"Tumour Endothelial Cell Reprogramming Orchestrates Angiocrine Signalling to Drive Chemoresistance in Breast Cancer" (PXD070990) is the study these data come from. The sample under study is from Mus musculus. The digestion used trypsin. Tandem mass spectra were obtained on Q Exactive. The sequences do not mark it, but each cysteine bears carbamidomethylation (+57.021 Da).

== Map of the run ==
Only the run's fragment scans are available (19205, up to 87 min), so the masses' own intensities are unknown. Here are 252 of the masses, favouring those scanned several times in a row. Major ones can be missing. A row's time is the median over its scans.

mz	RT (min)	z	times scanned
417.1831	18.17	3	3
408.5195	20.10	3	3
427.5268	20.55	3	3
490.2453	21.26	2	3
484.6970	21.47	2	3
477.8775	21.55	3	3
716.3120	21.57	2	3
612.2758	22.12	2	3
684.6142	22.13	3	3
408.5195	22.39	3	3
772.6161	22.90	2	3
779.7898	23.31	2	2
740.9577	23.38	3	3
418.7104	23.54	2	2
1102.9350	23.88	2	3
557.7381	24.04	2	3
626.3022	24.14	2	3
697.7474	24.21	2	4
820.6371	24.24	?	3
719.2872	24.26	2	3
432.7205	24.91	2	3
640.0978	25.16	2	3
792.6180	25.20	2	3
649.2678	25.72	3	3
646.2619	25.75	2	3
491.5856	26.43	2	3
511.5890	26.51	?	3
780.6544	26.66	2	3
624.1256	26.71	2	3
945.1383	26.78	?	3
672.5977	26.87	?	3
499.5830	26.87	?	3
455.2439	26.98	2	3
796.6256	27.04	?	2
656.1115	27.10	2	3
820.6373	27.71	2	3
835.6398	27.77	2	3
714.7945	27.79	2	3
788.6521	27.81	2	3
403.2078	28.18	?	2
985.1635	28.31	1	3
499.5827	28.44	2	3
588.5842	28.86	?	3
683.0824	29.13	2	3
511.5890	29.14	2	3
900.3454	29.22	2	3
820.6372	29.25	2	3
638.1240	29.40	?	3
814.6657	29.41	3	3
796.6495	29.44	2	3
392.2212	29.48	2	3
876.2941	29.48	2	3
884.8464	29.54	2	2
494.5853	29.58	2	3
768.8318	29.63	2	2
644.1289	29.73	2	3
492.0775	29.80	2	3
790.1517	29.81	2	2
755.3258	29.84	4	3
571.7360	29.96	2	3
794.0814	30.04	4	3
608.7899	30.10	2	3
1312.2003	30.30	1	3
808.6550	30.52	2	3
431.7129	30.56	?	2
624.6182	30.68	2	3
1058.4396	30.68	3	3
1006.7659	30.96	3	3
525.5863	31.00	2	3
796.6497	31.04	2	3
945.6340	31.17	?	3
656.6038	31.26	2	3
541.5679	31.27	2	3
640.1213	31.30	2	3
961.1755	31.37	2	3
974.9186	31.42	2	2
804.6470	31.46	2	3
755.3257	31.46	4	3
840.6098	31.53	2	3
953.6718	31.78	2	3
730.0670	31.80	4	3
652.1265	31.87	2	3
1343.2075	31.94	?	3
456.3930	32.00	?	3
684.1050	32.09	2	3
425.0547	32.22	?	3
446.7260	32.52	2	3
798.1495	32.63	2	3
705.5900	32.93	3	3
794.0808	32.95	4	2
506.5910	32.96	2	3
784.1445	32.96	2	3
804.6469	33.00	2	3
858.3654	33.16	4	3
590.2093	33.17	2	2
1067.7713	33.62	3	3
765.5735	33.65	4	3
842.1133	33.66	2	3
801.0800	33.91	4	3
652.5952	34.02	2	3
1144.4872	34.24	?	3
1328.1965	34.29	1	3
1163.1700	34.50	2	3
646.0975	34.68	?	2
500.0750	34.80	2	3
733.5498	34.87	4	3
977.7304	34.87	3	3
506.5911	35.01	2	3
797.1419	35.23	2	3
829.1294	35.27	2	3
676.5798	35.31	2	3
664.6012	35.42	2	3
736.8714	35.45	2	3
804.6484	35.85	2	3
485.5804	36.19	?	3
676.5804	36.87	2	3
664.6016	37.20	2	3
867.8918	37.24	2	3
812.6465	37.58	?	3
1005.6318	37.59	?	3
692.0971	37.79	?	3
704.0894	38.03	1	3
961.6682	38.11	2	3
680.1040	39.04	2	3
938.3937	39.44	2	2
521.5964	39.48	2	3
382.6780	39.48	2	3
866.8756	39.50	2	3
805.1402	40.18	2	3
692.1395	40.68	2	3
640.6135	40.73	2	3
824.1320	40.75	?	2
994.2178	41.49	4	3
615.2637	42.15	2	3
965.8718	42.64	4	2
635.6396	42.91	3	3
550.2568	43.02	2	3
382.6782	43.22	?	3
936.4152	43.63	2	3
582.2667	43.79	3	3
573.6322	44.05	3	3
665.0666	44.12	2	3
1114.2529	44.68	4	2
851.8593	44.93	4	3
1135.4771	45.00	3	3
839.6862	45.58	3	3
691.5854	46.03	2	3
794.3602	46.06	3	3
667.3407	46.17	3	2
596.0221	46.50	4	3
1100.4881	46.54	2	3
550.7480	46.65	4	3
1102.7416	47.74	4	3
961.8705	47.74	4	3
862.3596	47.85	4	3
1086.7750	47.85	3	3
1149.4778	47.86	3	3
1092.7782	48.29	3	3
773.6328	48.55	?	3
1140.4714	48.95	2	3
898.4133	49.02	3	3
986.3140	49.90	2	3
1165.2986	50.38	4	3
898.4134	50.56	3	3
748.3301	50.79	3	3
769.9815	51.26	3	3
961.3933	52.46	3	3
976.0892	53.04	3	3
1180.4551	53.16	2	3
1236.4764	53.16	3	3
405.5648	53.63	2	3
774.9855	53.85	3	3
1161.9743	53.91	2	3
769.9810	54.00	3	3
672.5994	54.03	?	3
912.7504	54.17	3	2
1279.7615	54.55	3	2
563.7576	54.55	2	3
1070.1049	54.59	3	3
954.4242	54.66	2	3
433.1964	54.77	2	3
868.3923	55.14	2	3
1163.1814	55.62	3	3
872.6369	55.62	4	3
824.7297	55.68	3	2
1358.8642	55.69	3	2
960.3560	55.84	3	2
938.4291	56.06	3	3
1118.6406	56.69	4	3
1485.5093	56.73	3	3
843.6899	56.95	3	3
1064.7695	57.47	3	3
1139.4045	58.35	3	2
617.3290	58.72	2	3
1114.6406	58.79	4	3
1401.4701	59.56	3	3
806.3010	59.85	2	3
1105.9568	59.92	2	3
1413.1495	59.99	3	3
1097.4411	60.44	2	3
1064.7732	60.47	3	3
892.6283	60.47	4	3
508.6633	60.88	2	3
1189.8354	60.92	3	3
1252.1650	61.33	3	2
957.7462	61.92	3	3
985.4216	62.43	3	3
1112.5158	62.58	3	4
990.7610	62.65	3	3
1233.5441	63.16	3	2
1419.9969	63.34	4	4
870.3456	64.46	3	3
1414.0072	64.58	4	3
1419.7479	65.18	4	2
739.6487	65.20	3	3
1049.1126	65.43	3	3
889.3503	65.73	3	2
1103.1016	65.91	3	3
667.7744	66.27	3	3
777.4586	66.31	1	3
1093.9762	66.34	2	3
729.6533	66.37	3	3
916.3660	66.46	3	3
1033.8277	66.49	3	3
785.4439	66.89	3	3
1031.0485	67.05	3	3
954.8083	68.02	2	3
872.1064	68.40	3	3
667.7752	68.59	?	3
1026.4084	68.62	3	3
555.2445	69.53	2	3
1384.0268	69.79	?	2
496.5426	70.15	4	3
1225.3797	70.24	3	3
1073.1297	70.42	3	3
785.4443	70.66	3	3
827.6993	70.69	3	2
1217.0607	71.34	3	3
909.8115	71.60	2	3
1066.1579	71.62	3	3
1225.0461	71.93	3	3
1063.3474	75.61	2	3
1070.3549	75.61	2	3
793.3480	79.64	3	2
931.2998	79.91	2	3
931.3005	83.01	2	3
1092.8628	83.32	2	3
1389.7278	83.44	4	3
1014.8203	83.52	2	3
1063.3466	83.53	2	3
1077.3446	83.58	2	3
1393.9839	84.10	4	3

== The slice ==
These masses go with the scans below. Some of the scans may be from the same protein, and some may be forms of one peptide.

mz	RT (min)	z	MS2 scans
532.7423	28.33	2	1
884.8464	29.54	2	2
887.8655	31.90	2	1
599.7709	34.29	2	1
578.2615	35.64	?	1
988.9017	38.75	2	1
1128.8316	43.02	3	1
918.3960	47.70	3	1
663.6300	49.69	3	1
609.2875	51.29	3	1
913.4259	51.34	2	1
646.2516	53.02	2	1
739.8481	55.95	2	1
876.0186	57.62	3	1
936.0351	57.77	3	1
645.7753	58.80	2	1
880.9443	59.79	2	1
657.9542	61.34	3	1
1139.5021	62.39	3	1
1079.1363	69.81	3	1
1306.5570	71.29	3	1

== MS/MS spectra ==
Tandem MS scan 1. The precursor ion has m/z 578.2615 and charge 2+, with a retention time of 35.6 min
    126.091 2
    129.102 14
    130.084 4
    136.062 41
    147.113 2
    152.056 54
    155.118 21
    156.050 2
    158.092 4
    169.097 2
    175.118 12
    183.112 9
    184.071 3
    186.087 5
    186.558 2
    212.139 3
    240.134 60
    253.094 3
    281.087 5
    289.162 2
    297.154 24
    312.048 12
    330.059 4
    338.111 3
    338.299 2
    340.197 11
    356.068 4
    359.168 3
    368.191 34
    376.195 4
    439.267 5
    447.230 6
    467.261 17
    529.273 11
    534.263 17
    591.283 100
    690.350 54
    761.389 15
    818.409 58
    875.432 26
Fragment assignments: 591.283 y7, 240.134 b3-H3PO4, 818.409 y10, 690.350 y8, 368.191 b5-H3PO4, 875.432 y11, 297.154 b4-H3PO4, 467.261 b6-H3PO4, 534.263 y6, 761.389 y9, 175.118 y1, 529.273 precursor-H3PO4²⁺, 183.112 b2-H3PO4, 447.230 y5, 186.087 GGA internal, 281.087 b2, 376.195 y4, 158.092 y1-NH3, 253.094 a2, 359.168 y4-NH3, 338.111 b3, 289.162 y3
Suggested sequence: S[Phospho]LGGAVGSASGGR
Match probability: 99%

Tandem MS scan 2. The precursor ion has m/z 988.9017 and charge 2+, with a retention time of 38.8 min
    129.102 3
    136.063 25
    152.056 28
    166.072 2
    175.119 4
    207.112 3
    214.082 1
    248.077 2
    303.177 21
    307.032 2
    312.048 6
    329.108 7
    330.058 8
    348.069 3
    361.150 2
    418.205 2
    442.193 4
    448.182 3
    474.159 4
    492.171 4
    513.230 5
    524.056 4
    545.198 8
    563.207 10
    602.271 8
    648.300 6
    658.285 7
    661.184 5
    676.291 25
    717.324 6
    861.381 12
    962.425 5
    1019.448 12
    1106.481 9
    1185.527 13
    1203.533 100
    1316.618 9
Fragment assignments: 1203.533 y15, 676.291 b7-H3PO4, 303.177 y3, 1185.527 y15-H2O, 861.381 y11, 1019.448 y13, 563.207 b6-H3PO4, 1106.481 y14, 1316.618 y16, 602.271 y15²⁺, 717.324 y9, 962.425 y12, 661.184 b6, 175.119 y1, 448.182 b5-H3PO4, 207.112 a2, 361.150 b4-H3PO4, 418.205 y4
Suggested sequence: AYS[Phospho]GSDLPSGTGSGGGGADGAR
Match probability: 55%
Lower-ranked matches: AYSGS[Phospho]DLPSGTGSGGGGADGAR (confidence 45%)
The doubt is over which residue is modified.

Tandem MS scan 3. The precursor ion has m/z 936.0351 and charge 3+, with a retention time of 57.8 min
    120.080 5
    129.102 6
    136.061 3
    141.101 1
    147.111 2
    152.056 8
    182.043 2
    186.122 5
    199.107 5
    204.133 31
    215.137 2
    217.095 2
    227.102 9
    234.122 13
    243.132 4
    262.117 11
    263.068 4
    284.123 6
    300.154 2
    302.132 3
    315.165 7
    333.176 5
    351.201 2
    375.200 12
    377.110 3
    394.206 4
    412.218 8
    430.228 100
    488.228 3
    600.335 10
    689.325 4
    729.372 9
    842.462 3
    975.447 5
Fragment assignments: 430.228 y4, 204.133 y2, 234.122 a2, 375.200 b3, 262.117 b2, 600.335 y6, 227.102 PE internal, 729.372 y7, 412.218 y4-H2O, 315.165 y3-H2O, 129.102 y1-H2O, 284.123 PEG internal, 333.176 y3, 199.107 PE-CO internal, 186.122 y2-H2O, 120.080 imm(F), 243.132 LE internal, 689.325 b6, 263.068 DM[Oxidation] internal, 842.462 y8, 377.110 NDM[Oxidation] internal, 147.111 y1, 215.137 LE-CO internal, 300.154 IEG internal
Suggested sequence: NFLENADDS[Phospho]DEEENDM[Oxidation]IEGIPEGK
Match probability: 90%

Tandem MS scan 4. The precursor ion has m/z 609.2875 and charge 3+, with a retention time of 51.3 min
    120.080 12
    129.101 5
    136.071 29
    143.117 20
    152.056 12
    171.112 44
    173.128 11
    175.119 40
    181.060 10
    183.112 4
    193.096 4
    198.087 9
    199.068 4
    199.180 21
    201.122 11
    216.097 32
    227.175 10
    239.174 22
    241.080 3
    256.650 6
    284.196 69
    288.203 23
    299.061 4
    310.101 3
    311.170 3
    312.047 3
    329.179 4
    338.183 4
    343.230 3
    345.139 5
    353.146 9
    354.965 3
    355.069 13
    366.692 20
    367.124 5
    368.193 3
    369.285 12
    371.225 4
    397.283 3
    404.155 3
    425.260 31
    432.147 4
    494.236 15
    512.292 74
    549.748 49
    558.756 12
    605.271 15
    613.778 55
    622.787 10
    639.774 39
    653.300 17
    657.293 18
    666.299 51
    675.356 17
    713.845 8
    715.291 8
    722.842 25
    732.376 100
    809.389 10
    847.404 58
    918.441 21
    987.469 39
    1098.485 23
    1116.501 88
Fragment assignments: 732.376 y6, 1116.501 y10-H3PO4, 512.292 y4, 284.196 b3, 847.404 y7, 666.299 y12-H3PO4²⁺, 171.112 b2, 175.119 y1, 987.469 y9-H3PO4, 216.097 SQ internal, 425.260 y3, 722.842 y13-H3PO4²⁺, 288.203 y2, 918.441 y8, 199.180 LL-CO internal, 143.117 a2, 366.692 y6²⁺, 675.356 y5, 494.236 y9-H3PO4²⁺, 369.285 a4, 558.756 y10-H3PO4²⁺, 201.122 LS internal, 173.128 LS-CO internal, 227.175 LL internal, 622.787 y11-H3PO4²⁺, 198.087 SQ-H2O internal, 715.291 y12²⁺, 256.650 y4²⁺, 345.139 SQE internal, 338.183 y5²⁺, 183.112 LS-H2O internal, 371.225 GLLS internal, 329.179 y5-H2O²⁺, 397.283 b4
Suggested sequence: LGLLSQES[Phospho]ADGYSHLR
Match probability: 99%

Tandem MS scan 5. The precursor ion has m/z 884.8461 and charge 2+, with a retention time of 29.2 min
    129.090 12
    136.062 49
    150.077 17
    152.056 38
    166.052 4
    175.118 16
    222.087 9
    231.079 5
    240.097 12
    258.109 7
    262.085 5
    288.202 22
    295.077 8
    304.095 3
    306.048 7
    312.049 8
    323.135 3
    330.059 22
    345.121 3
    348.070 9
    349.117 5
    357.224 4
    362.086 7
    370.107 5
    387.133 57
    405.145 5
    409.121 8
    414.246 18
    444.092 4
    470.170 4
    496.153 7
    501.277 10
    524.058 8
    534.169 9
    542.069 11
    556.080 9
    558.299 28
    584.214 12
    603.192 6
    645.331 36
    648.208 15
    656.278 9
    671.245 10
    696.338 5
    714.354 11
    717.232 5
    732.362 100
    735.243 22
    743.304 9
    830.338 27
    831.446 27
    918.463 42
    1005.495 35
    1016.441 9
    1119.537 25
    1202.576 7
Fragment assignments: 732.362 y8-H3PO4, 387.133 b3-H2O, 918.463 y10-H3PO4, 645.331 y7-H3PO4, 1005.495 y11-H3PO4, 558.299 y6-H3PO4, 830.338 y8, 1119.537 y12-H3PO4, 288.202 y2, 735.243 b6-H2O, 414.246 y4-H3PO4, 175.118 y1, 648.208 b5-H2O, 240.097 b2-H2O, 501.277 y5-H3PO4, 656.278 y6, 534.169 b4-H2O, 1016.441 y10, 743.304 y7, 295.077 M[Oxidation]M[Oxidation] internal, 409.121 M[Oxidation]M[Oxidation]N internal, 496.153 M[Oxidation]M[Oxidation]NS internal, 258.109 b2, 405.145 b3, 262.085 M[Oxidation]N internal, 349.117 M[Oxidation]NS internal, 357.224 y3-H3PO4
Suggested sequence: EQM[Oxidation]M[Oxidation]NSSVSSGSGS[Phospho]LR
Match probability: 98%

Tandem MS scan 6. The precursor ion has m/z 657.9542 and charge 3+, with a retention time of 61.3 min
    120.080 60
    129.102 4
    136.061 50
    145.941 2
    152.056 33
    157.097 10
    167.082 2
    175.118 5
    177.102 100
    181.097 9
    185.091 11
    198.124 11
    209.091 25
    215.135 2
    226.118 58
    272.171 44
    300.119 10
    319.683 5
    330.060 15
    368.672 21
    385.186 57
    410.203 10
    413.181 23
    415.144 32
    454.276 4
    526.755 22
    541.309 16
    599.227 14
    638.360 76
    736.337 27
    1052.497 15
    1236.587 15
Fragment assignments: 638.360 y6-H3PO4, 120.080 imm(F), 226.118 PQ internal, 385.186 a4, 272.171 y2, 415.144 PSDD internal, 736.337 y6, 209.091 b2, 413.181 b4, 526.755 y10-H3PO4²⁺, 368.672 y6²⁺, 541.309 y5-H3PO4, 1052.497 y10-H3PO4, 1236.587 y12-H3PO4, 599.227 PSPSDD internal, 185.091 PS internal, 198.124 PQ-CO internal, 157.097 PS-CO internal, 300.119 PSD internal, 410.203 PQPS internal, 181.097 a2, 175.118 y1, 319.683 y6-H3PO4²⁺, 454.276 y4-H3PO4, 167.082 PS-H2O internal
Suggested sequence: [Gln->pyro-Glu]-QPGFPQPSPSDDPSLS[Phospho]PR
Match probability: 98%

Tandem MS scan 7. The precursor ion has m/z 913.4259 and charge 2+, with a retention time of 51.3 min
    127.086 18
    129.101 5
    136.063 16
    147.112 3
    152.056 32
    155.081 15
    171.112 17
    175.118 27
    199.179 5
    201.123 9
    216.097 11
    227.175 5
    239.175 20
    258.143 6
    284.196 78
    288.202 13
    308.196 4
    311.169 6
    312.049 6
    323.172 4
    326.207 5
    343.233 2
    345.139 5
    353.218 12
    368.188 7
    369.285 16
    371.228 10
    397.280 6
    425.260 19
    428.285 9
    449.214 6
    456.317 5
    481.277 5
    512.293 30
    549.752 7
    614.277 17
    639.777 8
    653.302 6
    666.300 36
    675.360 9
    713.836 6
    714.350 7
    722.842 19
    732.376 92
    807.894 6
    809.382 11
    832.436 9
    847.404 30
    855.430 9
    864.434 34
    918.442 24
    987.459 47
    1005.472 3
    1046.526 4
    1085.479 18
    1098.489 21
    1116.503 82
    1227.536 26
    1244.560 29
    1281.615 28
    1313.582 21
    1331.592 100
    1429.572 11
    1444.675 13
The same neutral mass as scan 4, in a different charge state and at about the same time. Recurring here: that scan's y1, y2, y3, y4, y5, y6, y7 and y8.
Fragment assignments: 1331.592 y12-H3PO4, 732.376 y6, 1116.503 y10-H3PO4, 284.196 b3, 987.459 y9-H3PO4, 666.300 y12-H3PO4²⁺, 864.434 precursor-H3PO4²⁺, 512.293 y4, 847.404 y7, 1244.560 y11-H3PO4, 175.118 y1, 918.442 y8, 425.260 y3, 722.842 y13-H3PO4²⁺, 171.112 b2, 369.285 a4, 288.202 y2, 1444.675 y13-H3PO4, 1429.572 y12, 216.097 SQ internal, 371.228 GLLS internal, 675.360 y5, 201.123 LS internal, 807.894 y15-H3PO4²⁺, 397.280 b4, 199.179 LL-CO internal, 345.139 SQE internal, 227.175 LL internal
Suggested sequence: LGLLSQES[Phospho]ADGYSHLR
Match probability: 99%

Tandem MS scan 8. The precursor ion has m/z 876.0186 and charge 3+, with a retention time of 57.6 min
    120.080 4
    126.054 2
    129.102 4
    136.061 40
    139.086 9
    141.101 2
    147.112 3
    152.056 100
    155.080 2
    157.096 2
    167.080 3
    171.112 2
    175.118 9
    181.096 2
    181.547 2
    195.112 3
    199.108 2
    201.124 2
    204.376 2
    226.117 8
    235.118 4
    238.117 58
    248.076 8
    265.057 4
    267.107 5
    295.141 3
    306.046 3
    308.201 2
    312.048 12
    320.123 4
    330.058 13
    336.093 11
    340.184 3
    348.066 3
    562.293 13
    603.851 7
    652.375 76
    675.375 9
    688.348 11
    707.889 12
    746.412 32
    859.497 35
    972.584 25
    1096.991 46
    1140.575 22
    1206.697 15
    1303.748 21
Fragment assignments: 652.375 y12²⁺, 238.117 b3-H3PO4, 1096.991 y20-H3PO4²⁺, 859.497 y8, 746.412 y7, 972.584 y9, 1303.748 y12, 1206.697 y11, 562.293 y5, 707.889 y13-H2O²⁺, 336.093 b3, 675.375 y6, 175.118 y1, 226.117 PAG internal, 603.851 y11²⁺, 235.118 PH internal, 265.057 b2, 295.141 b4-H3PO4, 167.080 b2-H3PO4, 195.112 PP internal, 201.124 LS internal
Suggested sequence: S[Phospho]PAGS[Phospho]EDCDDEPPHLIALSSVNR
Match probability: 99%

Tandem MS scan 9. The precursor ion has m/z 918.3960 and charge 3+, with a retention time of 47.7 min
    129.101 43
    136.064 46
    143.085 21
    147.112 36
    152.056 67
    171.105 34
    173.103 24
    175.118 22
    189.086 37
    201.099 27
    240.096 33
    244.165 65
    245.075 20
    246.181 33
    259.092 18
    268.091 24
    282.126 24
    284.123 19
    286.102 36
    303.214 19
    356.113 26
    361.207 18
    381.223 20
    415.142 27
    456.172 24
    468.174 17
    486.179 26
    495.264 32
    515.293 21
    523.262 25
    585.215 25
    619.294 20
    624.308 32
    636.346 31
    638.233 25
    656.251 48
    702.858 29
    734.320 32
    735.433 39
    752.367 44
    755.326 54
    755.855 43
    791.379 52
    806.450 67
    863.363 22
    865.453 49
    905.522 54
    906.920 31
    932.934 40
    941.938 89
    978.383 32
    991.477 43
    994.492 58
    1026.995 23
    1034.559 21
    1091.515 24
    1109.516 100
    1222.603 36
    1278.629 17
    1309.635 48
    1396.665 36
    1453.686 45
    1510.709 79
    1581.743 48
Fragment assignments: 1109.516 y9, 941.938 y18²⁺, 1510.709 y14, 244.165 y2, 994.492 y8, 791.379 y15²⁺, 865.453 y7, 1581.743 y15, 1309.635 y11, 1453.686 y13, 752.367 y6, 991.477 y19²⁺, 129.101 y1-H2O, 755.855 y14²⁺, 932.934 y18-H2O²⁺, 189.086 b2, 147.112 y1, 1396.665 y12, 1222.603 y10, 624.308 y5, 495.264 y4, 1091.515 y21²⁺, 1026.995 y20²⁺, 381.223 y3, 245.075 DE internal, 259.092 EE internal
Suggested sequence: STS[Phospho]SEEAVATEAGGSSLDELQENHPK
Match probability: 50%
Lower-ranked matches: STSS[Phospho]EEAVATEAGGSSLDELQENHPK (confidence 45%)
The doubt is over which residue is modified.

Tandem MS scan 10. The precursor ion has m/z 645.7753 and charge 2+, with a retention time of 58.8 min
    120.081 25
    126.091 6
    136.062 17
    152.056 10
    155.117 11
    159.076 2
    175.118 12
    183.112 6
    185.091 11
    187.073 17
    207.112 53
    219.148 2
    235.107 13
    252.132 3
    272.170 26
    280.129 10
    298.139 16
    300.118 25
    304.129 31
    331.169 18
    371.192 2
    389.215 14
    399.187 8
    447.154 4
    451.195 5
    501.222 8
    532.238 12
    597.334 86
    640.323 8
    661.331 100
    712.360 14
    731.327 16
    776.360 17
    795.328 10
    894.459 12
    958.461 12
Fragment assignments: 661.331 y5, 597.334 y5-CH4SO, 207.112 a2, 304.129 b3-H3PO4, 120.081 imm(F), 331.169 y5²⁺, 776.360 y6, 712.360 y6-CH4SO, 235.107 b2, 175.118 y1, 532.238 b5-H3PO4, 958.461 y8-H3PO4, 451.195 y3
Suggested sequence: SFS[Phospho]LDPLM[Oxidation]ER
Match probability: 99%

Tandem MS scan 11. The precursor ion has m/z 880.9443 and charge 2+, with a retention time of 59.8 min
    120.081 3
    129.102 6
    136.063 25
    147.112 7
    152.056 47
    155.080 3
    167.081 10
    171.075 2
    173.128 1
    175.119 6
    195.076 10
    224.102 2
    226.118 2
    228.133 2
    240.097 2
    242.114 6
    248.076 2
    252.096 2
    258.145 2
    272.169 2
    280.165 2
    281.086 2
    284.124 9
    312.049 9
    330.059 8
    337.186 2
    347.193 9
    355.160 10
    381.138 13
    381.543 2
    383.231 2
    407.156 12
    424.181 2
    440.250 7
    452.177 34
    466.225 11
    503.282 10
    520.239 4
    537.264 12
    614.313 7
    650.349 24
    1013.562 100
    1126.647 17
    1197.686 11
Fragment assignments: 1013.562 y10, 650.349 b7-H3PO4, 1126.647 y11, 537.264 b6-H3PO4, 466.225 b5-H3PO4, 1197.686 y12, 355.160 PGEA internal, 503.282 y5, 347.193 y3, 284.124 PGE internal, 147.112 y1, 614.313 y6-NH3, 129.102 y1-H2O, 155.080 PG internal, 337.186 b4-H3PO4, 281.086 b2, 383.231 PSVV internal, 280.165 b3-H3PO4, 258.145 y2-H2O, 228.133 VQ internal
Suggested sequence: LS[Phospho]PGEALPSVVQGVAEK
Match probability: 99%

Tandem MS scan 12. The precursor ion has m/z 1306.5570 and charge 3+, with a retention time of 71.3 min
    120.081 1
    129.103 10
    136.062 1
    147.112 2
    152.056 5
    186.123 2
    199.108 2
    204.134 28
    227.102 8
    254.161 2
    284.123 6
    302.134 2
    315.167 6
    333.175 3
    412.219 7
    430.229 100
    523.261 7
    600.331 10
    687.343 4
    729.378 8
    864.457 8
Relative to scan 3, this peptide measures about 1111.57 Da heavier. Recurring here: scan 3's y1, y2, y3, y4, y6 and y7.
Fragment assignments: 430.229 y4, 204.134 y2, 600.331 y6, 129.103 y1-H2O, 227.102 PE internal, 864.457 b8, 729.378 y7, 412.219 y4-H2O, 523.261 b5, 315.167 y3-H2O, 284.123 PEG internal, 687.343 b12²⁺, 333.175 y3, 186.123 y2-H2O, 199.108 PE-CO internal, 147.112 y1, 254.161 b2, 120.081 imm(F)
Suggested sequence: RPPGDVLETFNFLENADDS[Phospho]DEEENDM[Oxidation]IEGIPEGK
Match probability: 80%
Lower-ranked matches: RPPGDVLET[Phospho]FNFLENADDSDEEENDM[Oxidation]IEGIPEGK (confidence 10%)
The doubt is over which residue is modified.

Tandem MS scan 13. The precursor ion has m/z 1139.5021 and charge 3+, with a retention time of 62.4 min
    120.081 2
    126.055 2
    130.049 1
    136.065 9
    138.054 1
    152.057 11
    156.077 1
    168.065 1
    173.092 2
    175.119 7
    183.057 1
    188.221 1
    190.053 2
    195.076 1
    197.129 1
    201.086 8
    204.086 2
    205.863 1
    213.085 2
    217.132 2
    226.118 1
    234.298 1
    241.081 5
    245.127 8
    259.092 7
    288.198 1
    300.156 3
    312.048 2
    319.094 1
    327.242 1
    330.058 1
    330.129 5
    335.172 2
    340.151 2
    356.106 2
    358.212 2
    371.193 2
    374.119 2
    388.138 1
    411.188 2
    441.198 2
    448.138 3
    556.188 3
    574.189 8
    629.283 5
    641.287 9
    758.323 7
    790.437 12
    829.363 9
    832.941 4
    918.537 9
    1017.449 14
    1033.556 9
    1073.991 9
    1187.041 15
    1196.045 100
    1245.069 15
Fragment assignments: 1196.045 y22-H3PO4²⁺, 1017.449 y19-H3PO4²⁺, 790.437 y8, 1033.556 y10, 829.363 b8, 918.537 y9, 1073.991 y20-H3PO4²⁺, 574.189 b5, 245.127 PF internal, 201.086 b2, 259.092 EE internal, 758.323 b7, 175.119 y1, 241.081 EE-H2O internal, 330.129 b3, 300.156 DLA internal, 556.188 b5-H2O, 358.212 y7-H2O²⁺, 173.092 a2, 120.081 imm(F), 371.193 DLAA internal, 356.106 EED-H2O internal, 374.119 EED internal, 217.132 PF-CO internal, 288.198 y2, 197.129 VP internal
Suggested sequence: AEEEDLAAVPFLAS[Phospho]DNEEEEDDKGSTGSLIR
Match probability: 90%

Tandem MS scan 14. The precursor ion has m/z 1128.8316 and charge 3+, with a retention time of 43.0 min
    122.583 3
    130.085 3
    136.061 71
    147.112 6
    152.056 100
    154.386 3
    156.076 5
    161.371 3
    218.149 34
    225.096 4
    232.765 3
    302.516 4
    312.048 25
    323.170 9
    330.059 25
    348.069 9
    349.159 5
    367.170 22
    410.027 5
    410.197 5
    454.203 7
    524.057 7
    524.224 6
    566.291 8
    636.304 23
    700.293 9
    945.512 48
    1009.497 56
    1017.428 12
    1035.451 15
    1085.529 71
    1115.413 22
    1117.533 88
Fragment assignments: 1117.533 y21²⁺, 1085.529 y21-CH4SO²⁺, 1009.497 y9, 218.149 y2, 636.304 b6-H2O, 367.170 b3, 700.293 y6, 323.170 PPQ internal, 566.291 PPQSGV internal, 454.203 b4, 147.112 y1, 349.159 b3-H2O, 130.085 y1-NH3
Suggested sequence: TQHSSLDQSS[Phospho]PPQSGVSASYNHPVLGM[Oxidation]YDAK
Match probability: 35%
Lower-ranked matches: TQHSSLDQS[Phospho]SPPQSGVSASYNHPVLGM[Oxidation]YDAK (confidence 10%); TQHSS[Phospho]LDQSSPPQSGVSASYNHPVLGM[Oxidation]YDAK (confidence 10%)
The doubt is over which residue is modified.

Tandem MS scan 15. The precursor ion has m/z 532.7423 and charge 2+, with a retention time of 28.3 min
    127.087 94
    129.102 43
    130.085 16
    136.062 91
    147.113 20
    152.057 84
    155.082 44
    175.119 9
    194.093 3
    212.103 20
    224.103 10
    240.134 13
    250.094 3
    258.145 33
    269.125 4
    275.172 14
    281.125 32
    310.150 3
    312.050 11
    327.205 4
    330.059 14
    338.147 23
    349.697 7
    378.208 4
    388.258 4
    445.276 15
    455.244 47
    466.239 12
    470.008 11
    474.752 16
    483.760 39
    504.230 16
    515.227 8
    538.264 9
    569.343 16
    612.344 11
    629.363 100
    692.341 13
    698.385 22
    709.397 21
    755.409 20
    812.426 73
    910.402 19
Fragment assignments: 629.363 y6, 127.087 a2, 812.426 y9-H3PO4, 455.244 y10-H3PO4²⁺, 155.082 b2, 129.102 y1-H2O, 258.145 y2-NH3, 338.147 b5-H3PO4, 698.385 y7-H3PO4, 147.113 y1, 212.103 b3, 755.409 y8-H3PO4, 910.402 y9, 130.085 y1-NH3, 504.230 y10²⁺, 445.276 y4, 275.172 y2, 692.341 b9-H3PO4, 349.697 y7-H3PO4²⁺, 378.208 y8-H3PO4²⁺, 269.125 b4, 388.258 y3, 194.093 b3-H2O
Suggested sequence: GPGGS[Phospho]PSGLQK
Match probability: 99%

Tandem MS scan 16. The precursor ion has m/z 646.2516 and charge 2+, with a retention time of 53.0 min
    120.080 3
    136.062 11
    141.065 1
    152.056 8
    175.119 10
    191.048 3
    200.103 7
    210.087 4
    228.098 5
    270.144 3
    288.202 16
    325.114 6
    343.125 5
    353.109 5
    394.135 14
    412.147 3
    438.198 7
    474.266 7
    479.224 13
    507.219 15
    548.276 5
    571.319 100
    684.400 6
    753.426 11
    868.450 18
Fragment assignments: 571.319 y5, 868.450 y8-H3PO4, 288.202 y2, 753.426 y7-H3PO4, 175.119 y1, 474.266 y4, 684.400 y6, 343.125 b4-H3PO4, 228.098 b3-H3PO4
Suggested sequence: S[Phospho]SADS[Phospho]LPGELR
Match probability: 55%
Lower-ranked matches: SS[Phospho]ADS[Phospho]LPGELR (confidence 45%)
The doubt is over which residue is modified.

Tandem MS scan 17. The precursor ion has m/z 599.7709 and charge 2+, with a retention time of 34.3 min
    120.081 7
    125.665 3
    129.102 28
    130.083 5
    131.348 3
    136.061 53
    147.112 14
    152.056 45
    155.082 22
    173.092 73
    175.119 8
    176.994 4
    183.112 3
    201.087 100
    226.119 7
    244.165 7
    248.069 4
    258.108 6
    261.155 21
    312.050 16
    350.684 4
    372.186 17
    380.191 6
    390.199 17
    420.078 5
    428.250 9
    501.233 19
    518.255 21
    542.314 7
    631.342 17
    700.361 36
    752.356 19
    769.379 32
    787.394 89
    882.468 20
Fragment assignments: 201.087 b2, 787.394 y7-H3PO4, 173.092 a2, 700.361 y6-H3PO4, 129.102 y1-H2O, 261.155 y2, 518.255 y4, 501.233 y4-NH3, 372.186 y3-H2O, 390.199 y3, 631.342 y5, 147.112 y1, 258.108 QE internal, 350.684 y6-H3PO4²⁺
Suggested sequence: AEISS[Phospho]IQENK
Match probability: 90%
Lower-ranked matches: AEIS[Phospho]SIQENK (confidence 10%)
The doubt is over which residue is modified.

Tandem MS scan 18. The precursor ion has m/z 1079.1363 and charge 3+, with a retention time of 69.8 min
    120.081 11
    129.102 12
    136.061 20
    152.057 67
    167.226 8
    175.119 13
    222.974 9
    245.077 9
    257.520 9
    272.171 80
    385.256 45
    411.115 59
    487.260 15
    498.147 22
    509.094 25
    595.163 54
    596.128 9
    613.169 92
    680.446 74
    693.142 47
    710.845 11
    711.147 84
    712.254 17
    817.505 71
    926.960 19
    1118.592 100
Fragment assignments: 1118.592 y10, 711.147 b6-NH3, 272.171 y2, 680.446 y6, 817.505 y7, 385.256 y3, 509.094 b4-NH3, 175.119 y1, 120.081 imm(F), 245.077 ED internal, 596.128 b5-NH3
Suggested sequence: QDS[Phospho]DSDVVDVEDTEQDFIGEDHPVVIPR
Match probability: 45%
Lower-ranked matches: QDSDS[Phospho]DVVDVEDTEQDFIGEDHPVVIPR (confidence 10%)
The doubt is over which residue is modified.

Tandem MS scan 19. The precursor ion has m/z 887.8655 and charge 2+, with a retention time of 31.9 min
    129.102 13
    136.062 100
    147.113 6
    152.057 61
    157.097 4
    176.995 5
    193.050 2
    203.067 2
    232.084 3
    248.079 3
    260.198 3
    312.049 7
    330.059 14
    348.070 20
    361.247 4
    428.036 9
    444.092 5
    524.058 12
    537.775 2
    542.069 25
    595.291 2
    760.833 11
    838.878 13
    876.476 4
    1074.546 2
Fragment assignments: 129.102 a2, 838.878 precursor-H3PO4²⁺, 760.833 y13-H3PO4²⁺, 147.113 y1, 157.097 b2, 361.247 y3, 876.476 y7, 260.198 y2, 595.291 y10-H3PO4²⁺, 1074.546 y9-H3PO4, 537.775 y9-H3PO4²⁺
Suggested sequence: GVSDEDT[Phospho]DEEKETLK
Match probability: 98%

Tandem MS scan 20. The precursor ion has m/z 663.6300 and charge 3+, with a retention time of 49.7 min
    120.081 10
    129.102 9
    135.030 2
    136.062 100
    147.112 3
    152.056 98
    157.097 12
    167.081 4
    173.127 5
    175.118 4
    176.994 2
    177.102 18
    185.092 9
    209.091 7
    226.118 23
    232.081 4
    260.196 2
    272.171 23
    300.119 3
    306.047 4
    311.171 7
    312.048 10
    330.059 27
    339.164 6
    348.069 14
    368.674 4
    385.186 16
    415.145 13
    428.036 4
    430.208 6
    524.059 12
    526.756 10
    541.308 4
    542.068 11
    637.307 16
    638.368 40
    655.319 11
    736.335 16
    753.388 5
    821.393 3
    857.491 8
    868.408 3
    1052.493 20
Relative to scan 6, this peptide measures about 17.03 Da heavier. The peaks in common include scan 6's y1, y2, y6 and y6²⁺. Moved by the same mass: that scan's b2 to 226.118, b4 to 430.208.
Fragment assignments: 272.171 y2, 226.118 b2, 1052.493 y10-H3PO4, 736.335 y6, 637.307 b6-H2O, 415.145 PSDD internal, 655.319 b6, 120.081 imm(F), 526.756 y10-H3PO4²⁺, 209.091 b2-NH3, 430.208 b4, 753.388 y7-H3PO4, 368.674 y6²⁺, 541.308 y5-H3PO4, 175.118 y1, 300.119 PSD internal, 821.393 b8-H2O, 868.408 y8-H3PO4
Suggested sequence: QPGFPQPSPSDDPSLS[Phospho]PR
Match probability: 85%
Lower-ranked matches: QPGFPQPSPSDDPS[Phospho]LSPR (confidence 15%)
The doubt is over which residue is modified.

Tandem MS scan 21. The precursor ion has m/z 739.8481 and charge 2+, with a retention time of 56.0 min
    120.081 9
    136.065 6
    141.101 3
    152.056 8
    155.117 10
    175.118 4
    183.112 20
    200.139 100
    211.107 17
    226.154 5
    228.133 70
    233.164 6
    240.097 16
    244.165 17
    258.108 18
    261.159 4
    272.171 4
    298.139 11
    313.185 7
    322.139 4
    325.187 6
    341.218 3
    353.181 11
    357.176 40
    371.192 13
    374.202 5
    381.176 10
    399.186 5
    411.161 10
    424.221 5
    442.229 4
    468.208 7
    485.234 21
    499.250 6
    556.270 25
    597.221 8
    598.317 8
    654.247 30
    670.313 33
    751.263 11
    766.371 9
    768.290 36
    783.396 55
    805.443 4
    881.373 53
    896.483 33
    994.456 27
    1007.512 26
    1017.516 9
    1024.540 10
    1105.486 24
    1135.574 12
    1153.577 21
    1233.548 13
Fragment assignments: 200.139 a2, 228.133 b2, 783.396 y8-H3PO4, 881.373 y8, 357.176 b3, 768.290 y7, 896.483 y9-H3PO4, 670.313 y7-H3PO4, 654.247 y6, 994.456 y9, 556.270 y6-H3PO4, 1105.486 y10-NH3, 485.234 b4, 1153.577 y11-H3PO4, 258.108 EQ internal, 211.107 b2-NH3, 244.165 y2, 240.097 EQ-H2O internal, 1233.548 y11-H2O, 371.192 LEQ internal, 353.181 LEQ-H2O internal, 751.263 y7-NH3, 1024.540 y10-H3PO4, 411.161 y3, 598.317 b5, 597.221 y5, 313.185 y3-H3PO4, 468.208 b4-NH3, 499.250 y5-H3PO4, 226.154 y2-H2O, 442.229 y4-H3PO4, 341.218 ILN internal
Suggested sequence: NLEQILNGGES[Phospho]PK
Match probability: 99%

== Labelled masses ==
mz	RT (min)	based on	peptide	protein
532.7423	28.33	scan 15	GPGGS[Phospho]PSGLQK	Ppp1r14a
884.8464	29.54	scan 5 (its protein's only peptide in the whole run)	EQM[Oxidation]M[Oxidation]NSSVSSGSGS[Phospho]LR	Dlg1 (rests on one peptide)
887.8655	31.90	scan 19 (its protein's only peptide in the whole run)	GVSDEDT[Phospho]DEEKETLK	Rabgap1 (rests on one peptide)
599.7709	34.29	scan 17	AEISS[Phospho]IQENK (site uncertain)	Rai14
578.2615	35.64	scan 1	S[Phospho]LGGAVGSASGGR	Znrf2
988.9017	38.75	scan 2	AYS[Phospho]GSDLPSGTGSGGGGADGAR (site uncertain)	Znrf2
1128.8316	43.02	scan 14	TQHSSLDQSS[Phospho]PPQSGVSASYNHPVLGM[Oxidation]YDAK (only a guess)	Hdac4, if the peptide is right
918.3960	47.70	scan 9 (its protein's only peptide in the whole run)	STS[Phospho]SEEAVATEAGGSSLDELQENHPK (site uncertain)	Uri1 (rests on one peptide)
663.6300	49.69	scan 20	QPGFPQPSPSDDPSLS[Phospho]PR (site uncertain)	Ppp1r14a
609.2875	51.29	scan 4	LGLLSQES[Phospho]ADGYSHLR	Rai14
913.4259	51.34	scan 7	LGLLSQES[Phospho]ADGYSHLR	Rai14
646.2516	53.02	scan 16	S[Phospho]SADS[Phospho]LPGELR (site uncertain)	Ncoa5
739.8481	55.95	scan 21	NLEQILNGGES[Phospho]PK	Strn3
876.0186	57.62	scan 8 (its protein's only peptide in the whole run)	S[Phospho]PAGS[Phospho]EDCDDEPPHLIALSSVNR	Riok2 (rests on one peptide)
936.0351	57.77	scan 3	NFLENADDS[Phospho]DEEENDM[Oxidation]IEGIPEGK	Strn3
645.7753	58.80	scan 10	SFS[Phospho]LDPLM[Oxidation]ER	Tns2
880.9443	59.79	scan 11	LS[Phospho]PGEALPSVVQGVAEK	Tns2
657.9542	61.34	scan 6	[Gln->pyro-Glu]-QPGFPQPSPSDDPSLS[Phospho]PR	Ppp1r14a
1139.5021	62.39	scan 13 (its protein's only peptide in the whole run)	AEEEDLAAVPFLAS[Phospho]DNEEEEDDKGSTGSLIR	Herc2 (rests on one peptide)
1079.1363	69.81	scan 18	QDS[Phospho]DSDVVDVEDTEQDFIGEDHPVVIPR (only a guess)	Camsap1, if the peptide is right
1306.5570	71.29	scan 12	RPPGDVLETFNFLENADDS[Phospho]DEEENDM[Oxidation]IEGIPEGK (site uncertain)	Strn3

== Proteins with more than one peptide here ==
- Scans 1 and 2: 2 peptides of E3 ubiquitin-protein ligase ZNRF2 (Znrf2, Q71FD5). These scans cover residues 16-37 and 75-87 of its 238 residues.
- Scans 3, 12 and 21: 3 peptides of Striatin-3 (Strn3, Q9ERG2). These scans cover residues 219-231 and 239-272 of its 796 residues.
- Scans 4, 7 and 17: 2 peptides of Ankycorbin (Rai14, Q9EP71). These scans cover residues 314-323 and 509-524 of its 979 residues.
- Scans 6, 15 and 20: 2 peptides of Protein phosphatase 1 regulatory subunit 14A (Ppp1r14a, Q91VC7). These scans cover residues 22-32 and 121-138 of its 147 residues.
- Scans 10 and 11: 2 peptides of Tensin-2 (Tns2, Q8CGB6). These scans cover residues 118-127 and 940-956 of its 1400 residues.